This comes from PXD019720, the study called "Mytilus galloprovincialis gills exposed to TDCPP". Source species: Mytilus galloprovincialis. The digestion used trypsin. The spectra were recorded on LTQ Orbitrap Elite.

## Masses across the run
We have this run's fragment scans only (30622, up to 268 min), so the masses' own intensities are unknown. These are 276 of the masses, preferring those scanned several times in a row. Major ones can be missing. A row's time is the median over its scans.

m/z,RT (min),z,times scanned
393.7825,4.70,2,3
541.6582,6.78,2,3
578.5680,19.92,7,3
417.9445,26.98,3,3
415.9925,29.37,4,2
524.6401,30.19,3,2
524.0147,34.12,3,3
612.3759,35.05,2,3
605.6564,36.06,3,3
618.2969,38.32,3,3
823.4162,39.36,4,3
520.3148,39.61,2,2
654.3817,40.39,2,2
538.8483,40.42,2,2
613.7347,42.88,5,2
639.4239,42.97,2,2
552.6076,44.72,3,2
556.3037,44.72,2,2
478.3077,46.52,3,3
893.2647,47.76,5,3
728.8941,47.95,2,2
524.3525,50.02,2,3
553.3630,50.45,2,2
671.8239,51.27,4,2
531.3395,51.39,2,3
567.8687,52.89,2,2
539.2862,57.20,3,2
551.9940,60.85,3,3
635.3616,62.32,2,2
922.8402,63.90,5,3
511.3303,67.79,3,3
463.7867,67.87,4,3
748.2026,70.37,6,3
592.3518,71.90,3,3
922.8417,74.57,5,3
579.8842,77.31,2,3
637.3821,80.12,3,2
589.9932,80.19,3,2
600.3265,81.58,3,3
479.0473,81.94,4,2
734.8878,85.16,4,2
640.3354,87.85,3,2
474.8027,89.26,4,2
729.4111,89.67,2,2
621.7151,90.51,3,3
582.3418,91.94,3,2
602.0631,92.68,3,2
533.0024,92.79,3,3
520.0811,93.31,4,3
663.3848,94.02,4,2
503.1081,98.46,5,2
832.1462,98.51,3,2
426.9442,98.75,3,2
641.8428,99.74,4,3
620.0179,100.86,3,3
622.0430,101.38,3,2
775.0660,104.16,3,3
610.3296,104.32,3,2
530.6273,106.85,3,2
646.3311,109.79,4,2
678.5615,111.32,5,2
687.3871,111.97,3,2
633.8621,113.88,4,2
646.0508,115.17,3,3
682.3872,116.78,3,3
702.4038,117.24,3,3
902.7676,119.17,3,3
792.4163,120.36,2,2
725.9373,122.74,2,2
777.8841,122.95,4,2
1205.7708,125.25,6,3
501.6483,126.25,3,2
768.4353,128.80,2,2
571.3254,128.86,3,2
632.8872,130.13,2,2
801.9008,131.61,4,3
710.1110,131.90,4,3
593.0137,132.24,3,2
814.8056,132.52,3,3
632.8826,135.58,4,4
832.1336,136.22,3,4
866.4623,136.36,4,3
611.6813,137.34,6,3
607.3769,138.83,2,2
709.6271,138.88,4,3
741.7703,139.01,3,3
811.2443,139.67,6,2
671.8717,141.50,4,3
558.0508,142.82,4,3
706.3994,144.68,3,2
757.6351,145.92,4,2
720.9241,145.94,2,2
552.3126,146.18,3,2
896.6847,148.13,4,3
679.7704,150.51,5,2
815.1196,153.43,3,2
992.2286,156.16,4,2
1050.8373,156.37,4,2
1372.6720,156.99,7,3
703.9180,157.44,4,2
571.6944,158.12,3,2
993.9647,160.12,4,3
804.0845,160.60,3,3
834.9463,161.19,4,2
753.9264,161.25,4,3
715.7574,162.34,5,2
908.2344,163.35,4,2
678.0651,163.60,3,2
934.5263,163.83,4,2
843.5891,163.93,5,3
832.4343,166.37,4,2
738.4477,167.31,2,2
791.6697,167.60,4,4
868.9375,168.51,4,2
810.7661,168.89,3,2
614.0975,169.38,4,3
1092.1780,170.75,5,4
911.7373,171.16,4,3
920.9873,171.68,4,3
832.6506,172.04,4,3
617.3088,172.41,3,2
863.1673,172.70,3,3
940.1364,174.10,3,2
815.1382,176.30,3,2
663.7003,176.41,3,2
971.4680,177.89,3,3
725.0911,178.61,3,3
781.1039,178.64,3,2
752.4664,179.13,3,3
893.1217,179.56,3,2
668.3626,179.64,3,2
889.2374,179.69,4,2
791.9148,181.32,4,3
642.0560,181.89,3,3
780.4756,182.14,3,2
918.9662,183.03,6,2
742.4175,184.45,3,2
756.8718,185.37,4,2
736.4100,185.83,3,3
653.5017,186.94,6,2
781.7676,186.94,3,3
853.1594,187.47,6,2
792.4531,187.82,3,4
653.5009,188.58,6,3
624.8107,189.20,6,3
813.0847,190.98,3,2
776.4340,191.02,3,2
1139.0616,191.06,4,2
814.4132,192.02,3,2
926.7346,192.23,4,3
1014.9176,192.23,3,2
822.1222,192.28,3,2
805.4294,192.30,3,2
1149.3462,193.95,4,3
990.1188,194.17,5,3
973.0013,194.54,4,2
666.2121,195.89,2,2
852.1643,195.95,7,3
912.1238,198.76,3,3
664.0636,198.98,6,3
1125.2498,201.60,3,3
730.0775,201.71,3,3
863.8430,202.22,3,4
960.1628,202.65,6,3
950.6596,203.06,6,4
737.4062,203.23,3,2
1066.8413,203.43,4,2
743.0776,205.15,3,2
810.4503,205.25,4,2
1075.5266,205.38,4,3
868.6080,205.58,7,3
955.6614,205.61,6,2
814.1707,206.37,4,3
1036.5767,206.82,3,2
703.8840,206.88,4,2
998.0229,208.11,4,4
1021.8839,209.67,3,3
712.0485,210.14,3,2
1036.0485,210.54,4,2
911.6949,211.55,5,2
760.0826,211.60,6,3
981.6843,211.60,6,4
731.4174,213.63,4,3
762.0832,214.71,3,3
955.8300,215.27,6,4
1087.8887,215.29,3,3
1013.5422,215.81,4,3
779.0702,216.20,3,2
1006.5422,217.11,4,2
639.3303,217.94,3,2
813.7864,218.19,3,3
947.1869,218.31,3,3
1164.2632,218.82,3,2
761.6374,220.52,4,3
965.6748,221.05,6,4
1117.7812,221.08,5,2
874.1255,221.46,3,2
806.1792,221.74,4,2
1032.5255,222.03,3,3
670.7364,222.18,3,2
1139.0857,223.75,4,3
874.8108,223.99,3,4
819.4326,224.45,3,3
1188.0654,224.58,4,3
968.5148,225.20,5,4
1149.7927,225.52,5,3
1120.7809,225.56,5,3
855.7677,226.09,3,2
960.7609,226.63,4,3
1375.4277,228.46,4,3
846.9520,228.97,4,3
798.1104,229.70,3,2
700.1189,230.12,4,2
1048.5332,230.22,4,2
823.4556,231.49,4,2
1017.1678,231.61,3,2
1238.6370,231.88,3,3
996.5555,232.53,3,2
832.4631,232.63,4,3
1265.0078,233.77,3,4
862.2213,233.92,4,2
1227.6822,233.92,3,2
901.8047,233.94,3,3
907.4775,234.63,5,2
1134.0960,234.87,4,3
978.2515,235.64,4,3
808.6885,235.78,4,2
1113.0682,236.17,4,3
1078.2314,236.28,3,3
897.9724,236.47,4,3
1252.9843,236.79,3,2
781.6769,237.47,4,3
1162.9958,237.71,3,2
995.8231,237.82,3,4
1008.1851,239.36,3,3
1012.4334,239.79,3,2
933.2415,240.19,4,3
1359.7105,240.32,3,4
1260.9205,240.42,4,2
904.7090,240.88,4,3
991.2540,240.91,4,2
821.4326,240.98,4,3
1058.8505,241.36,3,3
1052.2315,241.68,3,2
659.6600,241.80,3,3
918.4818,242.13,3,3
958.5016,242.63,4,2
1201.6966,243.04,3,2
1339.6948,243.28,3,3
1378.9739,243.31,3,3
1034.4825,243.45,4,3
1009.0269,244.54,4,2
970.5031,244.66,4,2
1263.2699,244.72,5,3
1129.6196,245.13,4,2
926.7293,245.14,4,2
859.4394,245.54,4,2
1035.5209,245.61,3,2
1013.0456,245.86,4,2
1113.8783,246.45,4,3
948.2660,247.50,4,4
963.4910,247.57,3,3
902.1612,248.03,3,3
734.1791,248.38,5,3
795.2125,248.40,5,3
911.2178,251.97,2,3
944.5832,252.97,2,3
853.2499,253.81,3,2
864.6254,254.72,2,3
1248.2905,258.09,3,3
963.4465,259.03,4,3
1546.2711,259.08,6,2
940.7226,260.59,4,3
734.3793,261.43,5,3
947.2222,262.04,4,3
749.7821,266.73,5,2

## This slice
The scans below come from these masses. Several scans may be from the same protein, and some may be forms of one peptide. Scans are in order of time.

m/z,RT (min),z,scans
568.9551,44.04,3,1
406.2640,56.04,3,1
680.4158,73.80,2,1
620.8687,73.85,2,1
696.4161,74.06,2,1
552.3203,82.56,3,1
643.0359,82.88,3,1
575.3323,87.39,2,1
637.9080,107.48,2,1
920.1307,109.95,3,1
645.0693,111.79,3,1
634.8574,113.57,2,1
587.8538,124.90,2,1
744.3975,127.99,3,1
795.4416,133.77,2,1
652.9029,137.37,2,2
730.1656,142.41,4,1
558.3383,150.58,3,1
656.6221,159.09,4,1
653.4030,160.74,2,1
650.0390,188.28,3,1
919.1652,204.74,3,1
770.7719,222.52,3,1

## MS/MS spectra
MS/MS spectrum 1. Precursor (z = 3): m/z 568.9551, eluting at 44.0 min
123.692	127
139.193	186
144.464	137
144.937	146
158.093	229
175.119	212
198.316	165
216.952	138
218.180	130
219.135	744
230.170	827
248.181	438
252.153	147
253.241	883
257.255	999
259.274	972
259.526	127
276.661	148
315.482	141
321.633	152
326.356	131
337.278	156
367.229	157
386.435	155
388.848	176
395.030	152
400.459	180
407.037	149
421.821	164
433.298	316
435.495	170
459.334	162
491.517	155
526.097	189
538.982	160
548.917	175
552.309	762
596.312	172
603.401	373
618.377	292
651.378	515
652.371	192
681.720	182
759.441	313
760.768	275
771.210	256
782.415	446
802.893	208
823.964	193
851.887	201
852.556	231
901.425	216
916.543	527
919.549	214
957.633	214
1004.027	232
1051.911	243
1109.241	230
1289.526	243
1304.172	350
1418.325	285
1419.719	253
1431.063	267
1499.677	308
Leading candidate: no reliable match

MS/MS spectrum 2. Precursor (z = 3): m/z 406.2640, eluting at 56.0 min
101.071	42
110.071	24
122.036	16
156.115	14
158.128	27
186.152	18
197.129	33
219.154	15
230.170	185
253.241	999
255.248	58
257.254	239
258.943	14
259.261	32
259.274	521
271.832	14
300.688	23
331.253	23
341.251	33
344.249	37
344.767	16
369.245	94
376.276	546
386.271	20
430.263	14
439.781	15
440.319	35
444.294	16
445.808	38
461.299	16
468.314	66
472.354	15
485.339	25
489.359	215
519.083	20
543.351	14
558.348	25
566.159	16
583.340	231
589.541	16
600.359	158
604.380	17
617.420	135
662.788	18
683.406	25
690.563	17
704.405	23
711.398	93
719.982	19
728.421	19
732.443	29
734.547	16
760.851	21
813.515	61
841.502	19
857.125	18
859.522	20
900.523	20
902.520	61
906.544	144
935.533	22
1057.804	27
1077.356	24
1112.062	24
Leading candidate: [+229.1629]-VRDAAVK[+229.1629] (65%)
Source protein: Photolyase/cryptochrome alpha/beta domain-containing protein (MGAL_10B057919, A0A8B6DFN4), if the peptide is right
Assigned peaks: 230.170 is whole tag, 300.688 is b3²⁺, 376.276 is y1, 468.314 is b2-NH3, 485.339 is b2, 583.340 is b3-NH3, 600.359 is b3, 617.420 is y4, 732.443 is y5, 813.515 is a6, 841.502 is b6

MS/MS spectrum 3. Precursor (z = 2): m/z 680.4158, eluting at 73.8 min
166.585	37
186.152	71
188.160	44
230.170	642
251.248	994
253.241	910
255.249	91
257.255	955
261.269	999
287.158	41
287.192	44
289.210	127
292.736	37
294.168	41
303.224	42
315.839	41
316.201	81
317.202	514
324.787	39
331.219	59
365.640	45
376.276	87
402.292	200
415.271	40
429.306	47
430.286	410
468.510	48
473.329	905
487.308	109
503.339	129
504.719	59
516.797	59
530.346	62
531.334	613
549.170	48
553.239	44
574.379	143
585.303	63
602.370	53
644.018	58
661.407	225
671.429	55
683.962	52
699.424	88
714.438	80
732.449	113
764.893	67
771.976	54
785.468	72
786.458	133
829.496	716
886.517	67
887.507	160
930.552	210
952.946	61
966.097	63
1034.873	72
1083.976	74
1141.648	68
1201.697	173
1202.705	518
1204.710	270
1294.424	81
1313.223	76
Leading candidate: [+229.1629]-SITPASTPK[+229.1629] (99%)
Source protein: DUF4590 domain-containing protein (MGAL_10B080377, A0A8B6GM98)
Assigned peaks: 230.170 is whole tag, 289.210 is a1, 317.202 is b1, 376.276 is y1, 402.292 is a2, 430.286 is b2, 473.329 is y2, 503.339 is a3, 531.334 is b3, 574.379 is y3, 661.407 is y4, 671.429 is a5, 699.424 is b5, 714.438 is y5-H2O, 732.449 is y5, 786.458 is b6, 829.496 is y6, 887.507 is b7, 930.552 is y7

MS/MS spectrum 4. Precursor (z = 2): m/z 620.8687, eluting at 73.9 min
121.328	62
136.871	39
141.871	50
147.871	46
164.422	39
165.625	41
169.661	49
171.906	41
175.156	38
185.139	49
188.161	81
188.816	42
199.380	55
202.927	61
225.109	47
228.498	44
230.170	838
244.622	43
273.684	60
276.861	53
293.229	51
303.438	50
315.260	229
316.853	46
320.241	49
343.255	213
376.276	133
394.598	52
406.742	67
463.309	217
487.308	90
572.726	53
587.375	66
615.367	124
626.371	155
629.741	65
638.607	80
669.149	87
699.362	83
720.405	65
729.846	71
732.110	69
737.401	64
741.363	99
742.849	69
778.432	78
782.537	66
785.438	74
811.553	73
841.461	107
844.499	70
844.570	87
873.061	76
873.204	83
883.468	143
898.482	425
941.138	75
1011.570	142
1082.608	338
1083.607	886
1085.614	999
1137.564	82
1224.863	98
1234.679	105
Leading candidate: [+229.1629]-IGSQYSK[+229.1629] (99%)
Source protein: Fibrillin 1 (MGAL_10B036187, A0A8B6GUZ8)
Assigned peaks: 230.170 is whole tag, 315.260 is a1, 343.255 is b1, 376.276 is y1, 463.309 is y2, 487.308 is b3, 587.375 is a4, 615.367 is b4, 626.371 is y3, 737.401 is y4-NH3, 778.432 is b5, 841.461 is y5, 898.482 is y6

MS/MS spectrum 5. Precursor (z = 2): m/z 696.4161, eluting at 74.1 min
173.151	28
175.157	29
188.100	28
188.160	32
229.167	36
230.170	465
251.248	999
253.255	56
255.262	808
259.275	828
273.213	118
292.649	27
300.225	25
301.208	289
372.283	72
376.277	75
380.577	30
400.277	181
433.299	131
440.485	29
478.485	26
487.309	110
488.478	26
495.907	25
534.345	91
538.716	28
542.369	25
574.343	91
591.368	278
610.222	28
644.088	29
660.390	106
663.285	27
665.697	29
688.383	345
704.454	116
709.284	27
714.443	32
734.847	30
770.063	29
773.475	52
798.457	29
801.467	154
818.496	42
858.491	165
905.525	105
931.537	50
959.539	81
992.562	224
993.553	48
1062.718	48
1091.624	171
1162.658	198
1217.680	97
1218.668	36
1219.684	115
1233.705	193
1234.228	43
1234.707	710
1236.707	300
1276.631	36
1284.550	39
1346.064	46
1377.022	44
Leading candidate: [+229.1629]-AVSSNLGTGK[+229.1629] (99%)
Source protein: Adenylate kinase (MGAL_10B025828, A0A8B6CT20)
Assigned peaks: 230.170 is whole tag, 273.213 is a1, 301.208 is b1, 372.283 is a2, 376.277 is y1, 400.277 is b2, 433.299 is y2, 487.309 is b3, 534.345 is y3, 574.343 is b4, 591.368 is y4, 660.390 is a5, 688.383 is b5, 704.454 is y5, 773.475 is a6, 801.467 is b6, 818.496 is y6, 858.491 is b7, 905.525 is y7, 959.539 is b8, 992.562 is y8, 1091.624 is y9

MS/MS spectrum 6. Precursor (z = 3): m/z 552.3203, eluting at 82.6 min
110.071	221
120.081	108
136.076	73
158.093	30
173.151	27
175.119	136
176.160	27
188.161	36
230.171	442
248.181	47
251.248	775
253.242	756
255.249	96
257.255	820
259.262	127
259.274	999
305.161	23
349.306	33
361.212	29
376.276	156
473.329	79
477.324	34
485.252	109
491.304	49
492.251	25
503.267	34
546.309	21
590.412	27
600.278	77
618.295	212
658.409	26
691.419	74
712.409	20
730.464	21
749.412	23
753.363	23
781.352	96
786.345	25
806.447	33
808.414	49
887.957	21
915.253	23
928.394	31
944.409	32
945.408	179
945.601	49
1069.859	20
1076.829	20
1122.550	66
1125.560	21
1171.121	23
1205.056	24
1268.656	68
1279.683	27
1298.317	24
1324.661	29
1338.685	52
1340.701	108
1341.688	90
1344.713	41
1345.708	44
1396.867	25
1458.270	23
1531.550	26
Leading candidate: [+229.1629]-MMK[+229.1629]DTVDK[+229.1629] (90%)
Source protein: Adenylate kinase (MGAL_10B025828, A0A8B6CT20)
Assigned peaks: 230.171 is whole tag, 361.212 is b1, 376.276 is y1, 491.304 is y2, 492.251 is b2, 691.419 is y4, 806.447 is y5, 1279.683 is b7

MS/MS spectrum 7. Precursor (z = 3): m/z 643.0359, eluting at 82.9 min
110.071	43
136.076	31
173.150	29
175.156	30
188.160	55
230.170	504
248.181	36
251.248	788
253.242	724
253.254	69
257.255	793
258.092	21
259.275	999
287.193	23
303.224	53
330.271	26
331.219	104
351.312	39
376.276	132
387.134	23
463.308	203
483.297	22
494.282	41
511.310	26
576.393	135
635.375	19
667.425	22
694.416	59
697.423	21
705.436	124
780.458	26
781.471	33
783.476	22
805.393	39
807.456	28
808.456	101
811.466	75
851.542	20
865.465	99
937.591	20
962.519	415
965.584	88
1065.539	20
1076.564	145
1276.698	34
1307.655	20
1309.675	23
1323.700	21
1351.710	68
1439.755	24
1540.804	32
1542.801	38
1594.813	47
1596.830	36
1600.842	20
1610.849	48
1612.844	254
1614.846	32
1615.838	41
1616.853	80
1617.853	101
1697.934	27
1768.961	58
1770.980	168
Leading candidate: [+229.1629]-TYK[+229.1629]NPC[+57.0215]ELSK[+229.1629] (99%)
Source protein: Fibrillin 1 (MGAL_10B036187, A0A8B6GUZ8)
Assigned peaks: 136.076 is imm. Y, 230.170 is whole tag, 303.224 is a1, 331.219 is b1, 376.276 is y1, 387.134 is internal PC[+57.0215]E, 463.308 is y2, 483.297 is b4²⁺, 494.282 is b2, 576.393 is y3, 635.375 is internal YK[+229.1629]N, 705.436 is y4, 851.542 is b3, 865.465 is y5, 937.591 is a4, 962.519 is y6, 965.584 is b4, 1076.564 is y7, 1351.710 is b7

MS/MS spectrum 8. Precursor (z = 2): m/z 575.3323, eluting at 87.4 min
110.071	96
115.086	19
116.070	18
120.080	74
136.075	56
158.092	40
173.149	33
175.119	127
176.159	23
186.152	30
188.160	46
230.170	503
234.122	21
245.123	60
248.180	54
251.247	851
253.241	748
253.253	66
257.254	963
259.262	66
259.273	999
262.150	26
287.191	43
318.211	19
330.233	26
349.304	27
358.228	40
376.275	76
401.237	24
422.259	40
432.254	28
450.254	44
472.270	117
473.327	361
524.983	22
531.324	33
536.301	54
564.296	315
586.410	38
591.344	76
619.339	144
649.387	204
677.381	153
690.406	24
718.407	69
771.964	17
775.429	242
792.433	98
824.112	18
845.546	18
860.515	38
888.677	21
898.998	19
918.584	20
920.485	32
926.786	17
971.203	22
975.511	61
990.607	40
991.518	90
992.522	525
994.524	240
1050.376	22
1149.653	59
Leading candidate: [+229.1629]-QNFVGLSR (90%)
Source protein: Malate dehydrogenase, cytoplasmic (MGAL_10B021662, A0A8B6C578)
Assigned peaks: 120.080 is imm. F, 158.092 is y1-NH3, 175.119 is y1, 230.170 is whole tag, 245.123 is y2-NH3, 262.150 is y2, 330.233 is a1, 358.228 is b1, 432.254 is y4, 472.270 is b2, 531.324 is y5, 591.344 is a3, 619.339 is b3, 718.407 is b4, 775.429 is b5, 792.433 is y7, 1149.653 is prec

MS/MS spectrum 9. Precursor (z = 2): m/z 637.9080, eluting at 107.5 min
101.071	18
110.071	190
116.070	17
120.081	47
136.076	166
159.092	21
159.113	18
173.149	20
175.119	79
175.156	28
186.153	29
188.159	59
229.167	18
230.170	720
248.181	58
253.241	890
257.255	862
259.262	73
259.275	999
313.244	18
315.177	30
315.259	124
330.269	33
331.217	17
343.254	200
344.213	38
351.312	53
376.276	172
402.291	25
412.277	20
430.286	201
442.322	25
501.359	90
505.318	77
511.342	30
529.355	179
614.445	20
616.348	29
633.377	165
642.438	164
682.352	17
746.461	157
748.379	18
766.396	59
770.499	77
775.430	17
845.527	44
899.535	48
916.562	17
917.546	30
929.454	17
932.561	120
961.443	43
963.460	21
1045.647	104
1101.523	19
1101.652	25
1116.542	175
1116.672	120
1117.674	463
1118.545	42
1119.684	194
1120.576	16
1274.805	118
Leading candidate: [+229.1629]-LSVIQEK[+229.1629] (99%)
Source protein: DUF4590 domain-containing protein (MGAL_10B080377, A0A8B6GM98)
Assigned peaks: 101.071 is imm. Q, 230.170 is whole tag, 315.259 is a1, 343.254 is b1, 376.276 is y1, 402.291 is a2, 412.277 is b2-H2O, 430.286 is b2, 501.359 is a3, 505.318 is y2, 511.342 is b3-H2O, 529.355 is b3, 614.445 is a4, 616.348 is y3-NH3, 633.377 is y3, 642.438 is b4, 746.461 is y4, 770.499 is b5, 845.527 is y5, 899.535 is b6, 932.561 is y6, 1274.805 is prec

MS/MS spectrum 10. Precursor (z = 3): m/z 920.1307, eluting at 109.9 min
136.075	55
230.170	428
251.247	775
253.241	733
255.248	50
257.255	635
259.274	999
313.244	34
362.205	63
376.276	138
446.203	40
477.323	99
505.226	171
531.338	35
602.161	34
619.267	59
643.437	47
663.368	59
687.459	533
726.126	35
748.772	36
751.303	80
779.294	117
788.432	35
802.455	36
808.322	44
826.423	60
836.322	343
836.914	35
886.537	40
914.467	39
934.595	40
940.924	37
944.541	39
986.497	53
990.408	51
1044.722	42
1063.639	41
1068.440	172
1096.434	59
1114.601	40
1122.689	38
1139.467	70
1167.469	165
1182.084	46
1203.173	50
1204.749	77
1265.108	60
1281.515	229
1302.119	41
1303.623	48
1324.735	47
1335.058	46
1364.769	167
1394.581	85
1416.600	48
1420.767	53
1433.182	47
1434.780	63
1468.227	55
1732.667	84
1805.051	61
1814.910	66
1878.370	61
Leading candidate: [+229.1629]-C[+57.0215]DGGC[+57.0215]GPYANLC[+57.0215]C[+57.0215]K[+229.1629]PITK[+229.1629] (99%)
Source protein: Fibrillin 1 (MGAL_10B036187, A0A8B6GUZ8)
Assigned peaks: 136.075 is imm. Y, 230.170 is whole tag, 362.205 is a1, 376.276 is y1, 446.203 is internal PYAN, 477.323 is y2, 505.226 is b2, 619.267 is b4, 687.459 is y4, 751.303 is a5, 779.294 is b5, 808.322 is a6, 836.322 is b6, 1044.722 is y5, 1068.440 is a8, 1096.434 is b8, 1167.469 is b9, 1204.749 is y6, 1281.515 is b10, 1364.769 is y7, 1394.581 is b11

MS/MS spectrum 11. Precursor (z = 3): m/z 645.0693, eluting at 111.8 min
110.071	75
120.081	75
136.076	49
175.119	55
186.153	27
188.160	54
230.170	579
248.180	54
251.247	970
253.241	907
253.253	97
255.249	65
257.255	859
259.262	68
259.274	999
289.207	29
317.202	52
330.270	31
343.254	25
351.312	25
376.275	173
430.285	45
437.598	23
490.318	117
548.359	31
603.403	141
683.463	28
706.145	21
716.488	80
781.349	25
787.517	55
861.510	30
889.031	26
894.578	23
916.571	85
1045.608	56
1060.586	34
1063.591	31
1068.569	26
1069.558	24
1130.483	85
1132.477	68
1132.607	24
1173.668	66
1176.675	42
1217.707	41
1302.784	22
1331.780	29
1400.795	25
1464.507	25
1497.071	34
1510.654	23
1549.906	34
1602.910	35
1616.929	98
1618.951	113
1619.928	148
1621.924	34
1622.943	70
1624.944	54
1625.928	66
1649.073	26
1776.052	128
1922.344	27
Leading candidate: [+229.1629]-SITK[+229.1629]EEALLNK[+229.1629] (90%)
Source protein: Adenylate kinase (MGAL_10B025828, A0A8B6CT20)
Assigned peaks: 230.170 is whole tag, 289.207 is a1, 317.202 is b1, 376.275 is y1, 430.285 is b2, 490.318 is y2, 603.403 is y3, 716.488 is y4, 787.517 is y5, 916.571 is y6, 1045.608 is y7, 1217.707 is b7

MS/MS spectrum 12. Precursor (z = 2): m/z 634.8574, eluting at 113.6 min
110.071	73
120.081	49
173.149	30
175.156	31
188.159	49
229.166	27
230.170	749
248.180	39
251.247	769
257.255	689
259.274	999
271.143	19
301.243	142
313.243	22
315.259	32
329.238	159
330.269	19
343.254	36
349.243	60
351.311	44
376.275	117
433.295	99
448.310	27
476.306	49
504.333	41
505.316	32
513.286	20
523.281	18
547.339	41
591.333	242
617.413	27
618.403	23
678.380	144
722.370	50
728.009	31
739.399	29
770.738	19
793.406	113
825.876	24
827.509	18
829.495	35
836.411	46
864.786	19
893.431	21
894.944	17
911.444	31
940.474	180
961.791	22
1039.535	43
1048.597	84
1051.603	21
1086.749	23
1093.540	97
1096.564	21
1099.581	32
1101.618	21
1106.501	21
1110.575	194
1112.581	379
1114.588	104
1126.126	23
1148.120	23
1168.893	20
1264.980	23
Leading candidate: [+229.1629]-VFDMNGK[+229.1629] (99%)
Source protein: Fibrillin 1 (MGAL_10B036187, A0A8B6GUZ8)
Assigned peaks: 120.081 is imm. F, 230.170 is whole tag, 301.243 is a1, 329.238 is b1, 376.275 is y1, 433.295 is y2, 448.310 is a2, 476.306 is b2, 547.339 is y3, 591.333 is b3, 678.380 is y4, 722.370 is b4, 793.406 is y5, 836.411 is b5, 893.431 is b6, 940.474 is y6

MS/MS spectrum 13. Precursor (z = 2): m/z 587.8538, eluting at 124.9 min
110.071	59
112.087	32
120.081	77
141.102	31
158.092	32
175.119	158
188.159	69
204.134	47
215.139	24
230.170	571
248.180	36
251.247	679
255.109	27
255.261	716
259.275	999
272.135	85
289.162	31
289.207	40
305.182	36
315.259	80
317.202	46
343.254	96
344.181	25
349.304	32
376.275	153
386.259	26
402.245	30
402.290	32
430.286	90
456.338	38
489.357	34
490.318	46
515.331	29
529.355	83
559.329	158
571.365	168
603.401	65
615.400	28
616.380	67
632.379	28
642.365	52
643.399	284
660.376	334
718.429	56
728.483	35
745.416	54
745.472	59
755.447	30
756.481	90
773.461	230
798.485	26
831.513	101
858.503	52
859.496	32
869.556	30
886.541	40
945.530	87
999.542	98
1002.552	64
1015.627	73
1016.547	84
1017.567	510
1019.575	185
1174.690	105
Leading candidate: [+229.1629]-SLETLLNR (99%)
Source protein: ADP-ribosylation factor-binding protein GGA (MGAL_10B002158, A0A8B6GKH9)
Assigned peaks: 112.087 is imm. R-NH3, 158.092 is y1-NH3, 175.119 is y1, 230.170 is whole tag, 272.135 is y2-NH3, 289.162 is y2, 289.207 is a1, 317.202 is b1, 344.181 is internal LET, 402.245 is y3, 402.290 is a2, 430.286 is b2, 515.331 is y4, 559.329 is b3, 616.380 is y5, 632.379 is a4, 642.365 is b4-H2O, 660.376 is b4, 745.416 is y6, 755.447 is b5-H2O, 773.461 is b5, 858.503 is y7, 886.541 is b6, 1174.690 is prec

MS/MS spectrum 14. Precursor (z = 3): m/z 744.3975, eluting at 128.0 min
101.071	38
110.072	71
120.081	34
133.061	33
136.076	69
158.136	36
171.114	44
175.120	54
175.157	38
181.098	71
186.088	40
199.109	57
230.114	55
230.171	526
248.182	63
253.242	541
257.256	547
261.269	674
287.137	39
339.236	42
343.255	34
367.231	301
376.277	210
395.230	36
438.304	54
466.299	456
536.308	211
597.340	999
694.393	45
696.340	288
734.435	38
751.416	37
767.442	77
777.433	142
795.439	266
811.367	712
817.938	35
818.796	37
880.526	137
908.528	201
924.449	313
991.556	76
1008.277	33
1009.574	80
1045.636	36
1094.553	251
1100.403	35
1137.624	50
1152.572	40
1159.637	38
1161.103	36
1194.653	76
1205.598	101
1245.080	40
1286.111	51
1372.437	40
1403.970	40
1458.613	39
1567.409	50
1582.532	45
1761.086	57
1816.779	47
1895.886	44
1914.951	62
Leading candidate: [+229.1629]-HVMPTLTQGLIDC[+57.0215]C[+57.0215]K[+229.1629] (99%)
Source protein: Adenylate kinase (MGAL_10B025828, A0A8B6CT20)
Assigned peaks: 101.071 is imm. Q, 110.072 is imm. H, 171.114 is internal GL, 181.098 is internal PT-H2O, 186.088 is internal QG, 199.109 is internal PT, 230.114 is internal TQ, 230.171 is whole tag, 287.137 is internal TQG, 339.236 is a1, 367.231 is b1, 376.277 is y1, 438.304 is a2, 466.299 is b2, 536.308 is y2, 597.340 is b3, 694.393 is b4, 696.340 is y3, 767.442 is a5, 777.433 is b5-H2O, 795.439 is b5, 811.367 is y4, 880.526 is a6, 908.528 is b6, 924.449 is y5, 991.556 is b7-H2O, 1009.574 is b7, 1094.553 is y7, 1137.624 is b8, 1194.653 is b9, 1205.598 is y8-NH3

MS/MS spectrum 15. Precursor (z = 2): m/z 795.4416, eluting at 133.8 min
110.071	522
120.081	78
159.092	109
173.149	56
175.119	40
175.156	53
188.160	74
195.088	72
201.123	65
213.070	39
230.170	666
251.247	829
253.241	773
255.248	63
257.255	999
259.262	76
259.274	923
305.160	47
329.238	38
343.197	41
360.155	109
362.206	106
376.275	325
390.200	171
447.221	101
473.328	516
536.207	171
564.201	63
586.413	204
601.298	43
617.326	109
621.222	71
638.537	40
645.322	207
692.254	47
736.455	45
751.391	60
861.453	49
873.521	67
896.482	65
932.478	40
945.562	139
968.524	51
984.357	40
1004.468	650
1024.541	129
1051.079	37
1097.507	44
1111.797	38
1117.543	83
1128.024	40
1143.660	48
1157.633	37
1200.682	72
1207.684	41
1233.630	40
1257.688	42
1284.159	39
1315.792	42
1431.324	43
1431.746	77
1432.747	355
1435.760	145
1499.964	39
Leading candidate: [+229.1629]-C[+57.0215]GPTPFDLPK[+229.1629] (99%)
Source protein: Fibrillin 1 (MGAL_10B036187, A0A8B6GUZ8)
Assigned peaks: 120.081 is imm. F, 230.170 is whole tag, 360.155 is internal PFD, 362.206 is a1, 376.275 is y1, 390.200 is b1, 447.221 is b2, 473.328 is y2, 586.413 is y3, 617.326 is a4, 645.322 is b4, 945.562 is y6, 1004.468 is b7, 1117.543 is b8, 1143.660 is y8, 1200.682 is y9

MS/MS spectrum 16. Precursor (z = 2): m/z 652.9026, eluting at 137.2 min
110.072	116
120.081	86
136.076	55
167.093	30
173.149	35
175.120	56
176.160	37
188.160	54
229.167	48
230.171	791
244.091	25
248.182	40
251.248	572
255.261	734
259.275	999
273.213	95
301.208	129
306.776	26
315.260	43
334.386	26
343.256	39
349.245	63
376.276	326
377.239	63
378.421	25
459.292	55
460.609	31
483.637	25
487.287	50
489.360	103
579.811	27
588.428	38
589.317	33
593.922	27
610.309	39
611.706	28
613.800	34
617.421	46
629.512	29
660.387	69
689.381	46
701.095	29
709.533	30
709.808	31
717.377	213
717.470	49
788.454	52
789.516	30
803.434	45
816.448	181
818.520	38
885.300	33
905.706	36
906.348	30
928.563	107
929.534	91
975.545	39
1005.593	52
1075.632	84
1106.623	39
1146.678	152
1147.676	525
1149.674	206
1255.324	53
Leading candidate: [+229.1629]-AWTEVLK[+229.1629] (99%)
Source protein: Dynein heavy chain 1, cytosolic (MGAL_10B092103, A0A8B6BSM2)
Assigned peaks: 230.171 is whole tag, 273.213 is a1, 301.208 is b1, 376.276 is y1, 459.292 is a2, 487.287 is b2, 489.360 is y2, 588.428 is y3, 689.381 is a4, 717.377 is b4, 717.470 is y4, 788.454 is a5, 816.448 is b5, 818.520 is y5, 929.534 is b6

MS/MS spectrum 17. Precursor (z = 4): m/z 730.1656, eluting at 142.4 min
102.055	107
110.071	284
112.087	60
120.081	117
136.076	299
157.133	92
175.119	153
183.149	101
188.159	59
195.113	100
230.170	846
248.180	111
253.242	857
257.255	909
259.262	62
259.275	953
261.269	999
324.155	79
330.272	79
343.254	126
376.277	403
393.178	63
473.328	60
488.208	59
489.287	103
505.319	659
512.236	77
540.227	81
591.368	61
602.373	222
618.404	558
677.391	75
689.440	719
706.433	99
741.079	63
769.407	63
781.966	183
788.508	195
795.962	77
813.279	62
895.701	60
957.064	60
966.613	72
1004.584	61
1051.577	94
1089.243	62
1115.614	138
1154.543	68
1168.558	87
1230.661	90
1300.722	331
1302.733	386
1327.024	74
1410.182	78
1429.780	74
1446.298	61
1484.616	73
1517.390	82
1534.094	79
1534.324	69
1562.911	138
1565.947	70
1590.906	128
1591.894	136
Leading candidate: [+229.1629]-K[+229.1629]MFPRPEFVPPESEVALEK[+229.1629] (90%)
Source protein: Uncharacterized protein (MGAL_10B002803, A0A8B6FW63)
Assigned peaks: 102.055 is imm. E, 112.087 is imm. R-NH3, 120.081 is imm. F, 230.170 is whole tag, 324.155 is internal PPE, 376.277 is y1, 505.319 is y2, 540.227 is internal PPESE, 618.404 is y3, 689.440 is y4, 788.508 is y5, 795.962 is b9²⁺, 1004.584 is y7, 1115.614 is y8-H2O, 1590.906 is b9

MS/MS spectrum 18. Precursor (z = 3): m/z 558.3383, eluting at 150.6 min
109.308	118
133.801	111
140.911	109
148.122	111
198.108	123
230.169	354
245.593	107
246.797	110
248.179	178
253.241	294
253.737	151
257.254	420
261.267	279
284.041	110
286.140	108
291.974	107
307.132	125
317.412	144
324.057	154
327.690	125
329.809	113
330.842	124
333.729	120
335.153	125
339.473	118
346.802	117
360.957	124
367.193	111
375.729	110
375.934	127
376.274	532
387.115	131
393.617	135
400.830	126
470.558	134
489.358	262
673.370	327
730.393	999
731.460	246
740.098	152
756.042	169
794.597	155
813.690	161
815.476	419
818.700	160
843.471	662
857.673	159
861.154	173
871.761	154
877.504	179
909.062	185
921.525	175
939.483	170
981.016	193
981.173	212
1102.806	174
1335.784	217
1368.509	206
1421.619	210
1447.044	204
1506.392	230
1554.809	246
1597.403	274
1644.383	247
Leading candidate: [+229.1629]-QSLDGLVNQLK[+229.1629] (99%)
Source protein: Dynein heavy chain 1, cytosolic (MGAL_10B092103, A0A8B6BSM2)
Assigned peaks: 230.169 is whole tag, 286.140 is internal LDG, 376.274 is y1, 489.358 is y2, 673.370 is b4, 730.393 is b5, 731.460 is y4, 815.476 is a6, 843.471 is b6

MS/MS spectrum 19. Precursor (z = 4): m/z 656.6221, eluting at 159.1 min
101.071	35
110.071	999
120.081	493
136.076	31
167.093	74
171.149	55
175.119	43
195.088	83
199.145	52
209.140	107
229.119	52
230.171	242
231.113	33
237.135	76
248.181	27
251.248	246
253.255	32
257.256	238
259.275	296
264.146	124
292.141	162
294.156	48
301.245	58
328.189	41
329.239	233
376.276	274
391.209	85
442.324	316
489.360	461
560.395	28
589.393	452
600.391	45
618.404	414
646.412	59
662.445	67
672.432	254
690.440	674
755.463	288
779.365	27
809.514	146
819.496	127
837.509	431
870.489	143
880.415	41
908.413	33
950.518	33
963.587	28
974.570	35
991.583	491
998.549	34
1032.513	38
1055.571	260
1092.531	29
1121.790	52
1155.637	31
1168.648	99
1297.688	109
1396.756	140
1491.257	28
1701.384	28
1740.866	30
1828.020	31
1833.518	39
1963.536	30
Leading candidate: [+229.1629]-VIFTFPGHVVELGQDHELK[+229.1629] (99%)
Source protein: Fibrillin 1 (MGAL_10B036187, A0A8B6GUZ8)
Assigned peaks: 101.071 is imm. Q, 110.071 is imm. H, 120.081 is imm. F, 167.093 is internal GH-CO, 171.149 is internal VV-CO, 195.088 is internal GH, 199.145 is internal VV, 209.140 is internal HV-CO, 229.119 is internal VE, 230.171 is whole tag, 237.135 is internal HV, 292.141 is internal PGH, 294.156 is internal GHV, 301.245 is a1, 328.189 is internal VVE, 329.239 is b1, 376.276 is y1, 391.209 is internal PGHV, 442.324 is b2, 489.360 is y2, 589.393 is b3, 600.391 is y3-H2O, 618.404 is y3, 662.445 is a4, 672.432 is b4-H2O, 690.440 is b4, 755.463 is y4, 809.514 is a5, 819.496 is b5-H2O, 837.509 is b5, 870.489 is y5, 963.587 is a7, 991.583 is b7, 998.549 is y6, 1055.571 is y7, 1168.648 is y8, 1297.688 is y9, 1396.756 is y10

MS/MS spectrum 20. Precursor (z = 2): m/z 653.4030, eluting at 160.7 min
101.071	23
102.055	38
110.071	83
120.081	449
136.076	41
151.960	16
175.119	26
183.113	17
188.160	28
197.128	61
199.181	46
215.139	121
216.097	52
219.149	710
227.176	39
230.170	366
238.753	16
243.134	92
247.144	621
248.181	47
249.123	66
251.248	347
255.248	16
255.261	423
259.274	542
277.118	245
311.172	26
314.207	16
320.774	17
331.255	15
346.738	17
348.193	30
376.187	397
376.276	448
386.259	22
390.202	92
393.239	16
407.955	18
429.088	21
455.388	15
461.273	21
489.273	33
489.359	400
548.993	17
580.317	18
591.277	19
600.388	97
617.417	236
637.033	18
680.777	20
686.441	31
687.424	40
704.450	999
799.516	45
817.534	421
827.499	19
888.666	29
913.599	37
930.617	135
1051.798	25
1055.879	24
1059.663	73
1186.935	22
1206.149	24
Leading candidate: VFELLSQLK[+229.1629] (99%)
Source protein: Acidic leucine-rich nuclear phosphoprotein 32 family member A/C/D (MGAL_10B035615, A0A8B6EAG8)
Assigned peaks: 101.071 is imm. Q, 102.055 is imm. E, 120.081 is imm. F, 199.181 is internal LL-CO, 215.139 is internal EL-CO, 216.097 is internal SQ, 219.149 is a2, 227.176 is internal LL, 230.170 is whole tag, 243.134 is internal EL, 247.144 is b2, 249.123 is internal FE-CO, 277.118 is internal FE, 314.207 is internal LLS, 348.193 is a3, 376.187 is b3, 376.276 is y1, 390.202 is internal FEL, 461.273 is a4, 489.273 is b4, 489.359 is y2, 600.388 is y3-NH3, 617.417 is y3, 686.441 is y4-H2O, 687.424 is y4-NH3, 704.450 is y4, 799.516 is y5-H2O, 817.534 is y5, 913.599 is y6-NH3, 930.617 is y6, 1059.663 is y7

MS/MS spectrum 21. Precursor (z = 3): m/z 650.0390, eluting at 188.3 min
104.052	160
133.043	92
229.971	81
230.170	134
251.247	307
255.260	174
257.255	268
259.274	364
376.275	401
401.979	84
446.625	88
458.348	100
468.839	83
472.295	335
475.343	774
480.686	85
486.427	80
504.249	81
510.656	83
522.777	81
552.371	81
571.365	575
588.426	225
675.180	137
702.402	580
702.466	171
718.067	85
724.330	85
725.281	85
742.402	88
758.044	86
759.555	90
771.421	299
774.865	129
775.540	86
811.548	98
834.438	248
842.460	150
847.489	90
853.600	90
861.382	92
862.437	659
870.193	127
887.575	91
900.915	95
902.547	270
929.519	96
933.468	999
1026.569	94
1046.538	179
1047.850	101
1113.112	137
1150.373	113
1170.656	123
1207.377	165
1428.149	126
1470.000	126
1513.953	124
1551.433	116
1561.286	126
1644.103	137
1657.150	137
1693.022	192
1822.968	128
Leading candidate: [+229.1629]-ELVMC[+57.0215]AIAENIVK[+229.1629] (99%)
Source protein: Fibrillin 1 (MGAL_10B036187, A0A8B6GUZ8)
Assigned peaks: 104.052 is imm. M, 133.043 is imm. C(cam), 230.170 is whole tag, 376.275 is y1, 472.295 is b2, 475.343 is y2, 571.365 is b3, 588.426 is y3, 702.402 is b4, 702.466 is y4, 834.438 is a5, 862.437 is b5, 902.547 is y6, 933.468 is b6

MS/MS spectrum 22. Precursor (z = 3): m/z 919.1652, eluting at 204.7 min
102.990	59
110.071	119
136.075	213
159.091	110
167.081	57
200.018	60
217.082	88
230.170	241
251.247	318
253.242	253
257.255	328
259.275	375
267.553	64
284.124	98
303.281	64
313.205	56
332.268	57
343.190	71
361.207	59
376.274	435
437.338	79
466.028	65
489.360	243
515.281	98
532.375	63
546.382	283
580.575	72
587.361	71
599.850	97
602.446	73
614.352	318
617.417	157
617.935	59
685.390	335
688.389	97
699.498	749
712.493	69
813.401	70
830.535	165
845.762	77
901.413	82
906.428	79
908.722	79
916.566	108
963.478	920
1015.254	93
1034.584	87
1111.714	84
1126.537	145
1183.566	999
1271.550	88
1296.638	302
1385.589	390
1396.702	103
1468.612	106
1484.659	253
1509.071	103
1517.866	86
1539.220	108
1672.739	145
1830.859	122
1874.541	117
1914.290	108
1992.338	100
Leading candidate: [+229.1629]-GPMVAYDYGIVTDTNVMPIIK[+229.1629] (99%)
Source protein: Fibrillin 1 (MGAL_10B036187, A0A8B6GUZ8)
Assigned peaks: 136.075 is imm. Y, 217.082 is internal TD, 230.170 is whole tag, 376.274 is y1, 489.360 is y2, 515.281 is b3, 602.446 is y3, 614.352 is b4, 685.390 is b5, 699.498 is y4, 830.535 is y5, 963.478 is b7, 1126.537 is b8, 1183.566 is b9, 1296.638 is b10

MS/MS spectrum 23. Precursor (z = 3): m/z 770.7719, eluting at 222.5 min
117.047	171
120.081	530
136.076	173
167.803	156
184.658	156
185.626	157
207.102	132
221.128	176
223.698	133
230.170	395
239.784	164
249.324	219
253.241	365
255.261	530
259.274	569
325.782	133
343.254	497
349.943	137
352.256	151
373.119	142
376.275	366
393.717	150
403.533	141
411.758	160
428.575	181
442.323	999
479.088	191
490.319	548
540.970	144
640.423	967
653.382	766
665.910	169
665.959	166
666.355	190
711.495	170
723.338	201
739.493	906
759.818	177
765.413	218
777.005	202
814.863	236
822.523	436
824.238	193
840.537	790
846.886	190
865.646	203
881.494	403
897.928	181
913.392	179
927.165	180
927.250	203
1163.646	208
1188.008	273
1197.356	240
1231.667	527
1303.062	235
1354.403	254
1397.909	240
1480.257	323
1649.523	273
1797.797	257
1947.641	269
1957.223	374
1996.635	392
Leading candidate: [+229.1629]-LVPTVTFEDVVDLYNK[+229.1629] (99%)
Source protein: Uncharacterized protein (MGAL_10B002803, A0A8B6FW63)
Assigned peaks: 120.081 is imm. F, 136.076 is imm. Y, 230.170 is whole tag, 343.254 is b1, 376.275 is y1, 442.323 is b2, 490.319 is y2, 640.423 is b4, 653.382 is y3, 711.495 is a5, 739.493 is b5, 822.523 is b6-H2O, 840.537 is b6, 881.494 is y5, 1231.667 is b9

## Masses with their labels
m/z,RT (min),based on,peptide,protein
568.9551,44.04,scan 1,unknown,-
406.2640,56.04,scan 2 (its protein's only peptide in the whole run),[+229.1629]-VRDAAVK[+229.1629] (uncertain),"Photolyase/cryptochrome alpha/beta domain-containing protein (A0A8B6DFN4), if the peptide is right (rests on one peptide)"
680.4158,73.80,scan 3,[+229.1629]-SITPASTPK[+229.1629],DUF4590 domain-containing protein (A0A8B6GM98)
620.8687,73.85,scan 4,[+229.1629]-IGSQYSK[+229.1629],Fibrillin 1 (A0A8B6GUZ8)
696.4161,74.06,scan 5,[+229.1629]-AVSSNLGTGK[+229.1629],Adenylate kinase (A0A8B6CT20)
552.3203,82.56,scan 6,[+229.1629]-MMK[+229.1629]DTVDK[+229.1629],Adenylate kinase (A0A8B6CT20)
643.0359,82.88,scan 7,[+229.1629]-TYK[+229.1629]NPC[+57.0215]ELSK[+229.1629],Fibrillin 1 (A0A8B6GUZ8)
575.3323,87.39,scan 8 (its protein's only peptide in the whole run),[+229.1629]-QNFVGLSR,"Malate dehydrogenase, cytoplasmic (A0A8B6C578) (rests on one peptide)"
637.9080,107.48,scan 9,[+229.1629]-LSVIQEK[+229.1629],DUF4590 domain-containing protein (A0A8B6GM98)
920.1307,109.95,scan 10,[+229.1629]-C[+57.0215]DGGC[+57.0215]GPYANLC[+57.0215]C[+57.0215]K[+229.1629]PITK[+229.1629],Fibrillin 1 (A0A8B6GUZ8)
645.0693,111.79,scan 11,[+229.1629]-SITK[+229.1629]EEALLNK[+229.1629],Adenylate kinase (A0A8B6CT20)
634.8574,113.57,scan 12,[+229.1629]-VFDMNGK[+229.1629],Fibrillin 1 (A0A8B6GUZ8)
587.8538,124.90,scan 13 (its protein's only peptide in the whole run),[+229.1629]-SLETLLNR,ADP-ribosylation factor-binding protein GGA (A0A8B6GKH9) (rests on one peptide)
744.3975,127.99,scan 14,[+229.1629]-HVMPTLTQGLIDC[+57.0215]C[+57.0215]K[+229.1629],Adenylate kinase (A0A8B6CT20)
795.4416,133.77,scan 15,[+229.1629]-C[+57.0215]GPTPFDLPK[+229.1629],Fibrillin 1 (A0A8B6GUZ8)
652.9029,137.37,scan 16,[+229.1629]-AWTEVLK[+229.1629],"Dynein heavy chain 1, cytosolic (A0A8B6BSM2)"
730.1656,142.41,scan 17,[+229.1629]-K[+229.1629]MFPRPEFVPPESEVALEK[+229.1629],Uncharacterized protein (A0A8B6FW63)
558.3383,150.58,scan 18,[+229.1629]-QSLDGLVNQLK[+229.1629],"Dynein heavy chain 1, cytosolic (A0A8B6BSM2)"
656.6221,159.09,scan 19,[+229.1629]-VIFTFPGHVVELGQDHELK[+229.1629],Fibrillin 1 (A0A8B6GUZ8)
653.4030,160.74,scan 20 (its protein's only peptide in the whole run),VFELLSQLK[+229.1629],Acidic leucine-rich nuclear phosphoprotein 32 family member A/C/D (A0A8B6EAG8) (rests on one peptide)
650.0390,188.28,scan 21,[+229.1629]-ELVMC[+57.0215]AIAENIVK[+229.1629],Fibrillin 1 (A0A8B6GUZ8)
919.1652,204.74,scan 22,[+229.1629]-GPMVAYDYGIVTDTNVMPIIK[+229.1629],Fibrillin 1 (A0A8B6GUZ8)
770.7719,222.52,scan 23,[+229.1629]-LVPTVTFEDVVDLYNK[+229.1629],Uncharacterized protein (A0A8B6FW63)

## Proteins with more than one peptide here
- Scans 3 and 9: 2 peptides of DUF4590 domain-containing protein (MGAL_10B080377, A0A8B6GM98). These scans cover residues 1114-1122 and 1245-1251 of its 1731 residues.
- Scans 4, 7, 10, 12, 15, 19, 21 and 22: 8 peptides of Fibrillin 1 (MGAL_10B036187, A0A8B6GUZ8). These scans cover residues 106-126, 148-157, 560-578, 711-717, 750-762, 1254-1270 and 1320-1337 of its 1369 residues.
- Scans 5, 6, 11 and 14: 4 peptides of Adenylate kinase (MGAL_10B025828, A0A8B6CT20). These scans cover residues 281-290, 293-303, 582-589 and 676-690 of its 712 residues.
- Scans 16 and 18: 2 peptides of Dynein heavy chain 1, cytosolic (MGAL_10B092103, A0A8B6BSM2). These scans cover residues 808-814 and 1250-1260 of its 2033 residues.
- Scans 17 and 23: 2 peptides of Uncharacterized protein (MGAL_10B002803, A0A8B6FW63). These scans cover residues 185-200 and 257-275 of its 363 residues.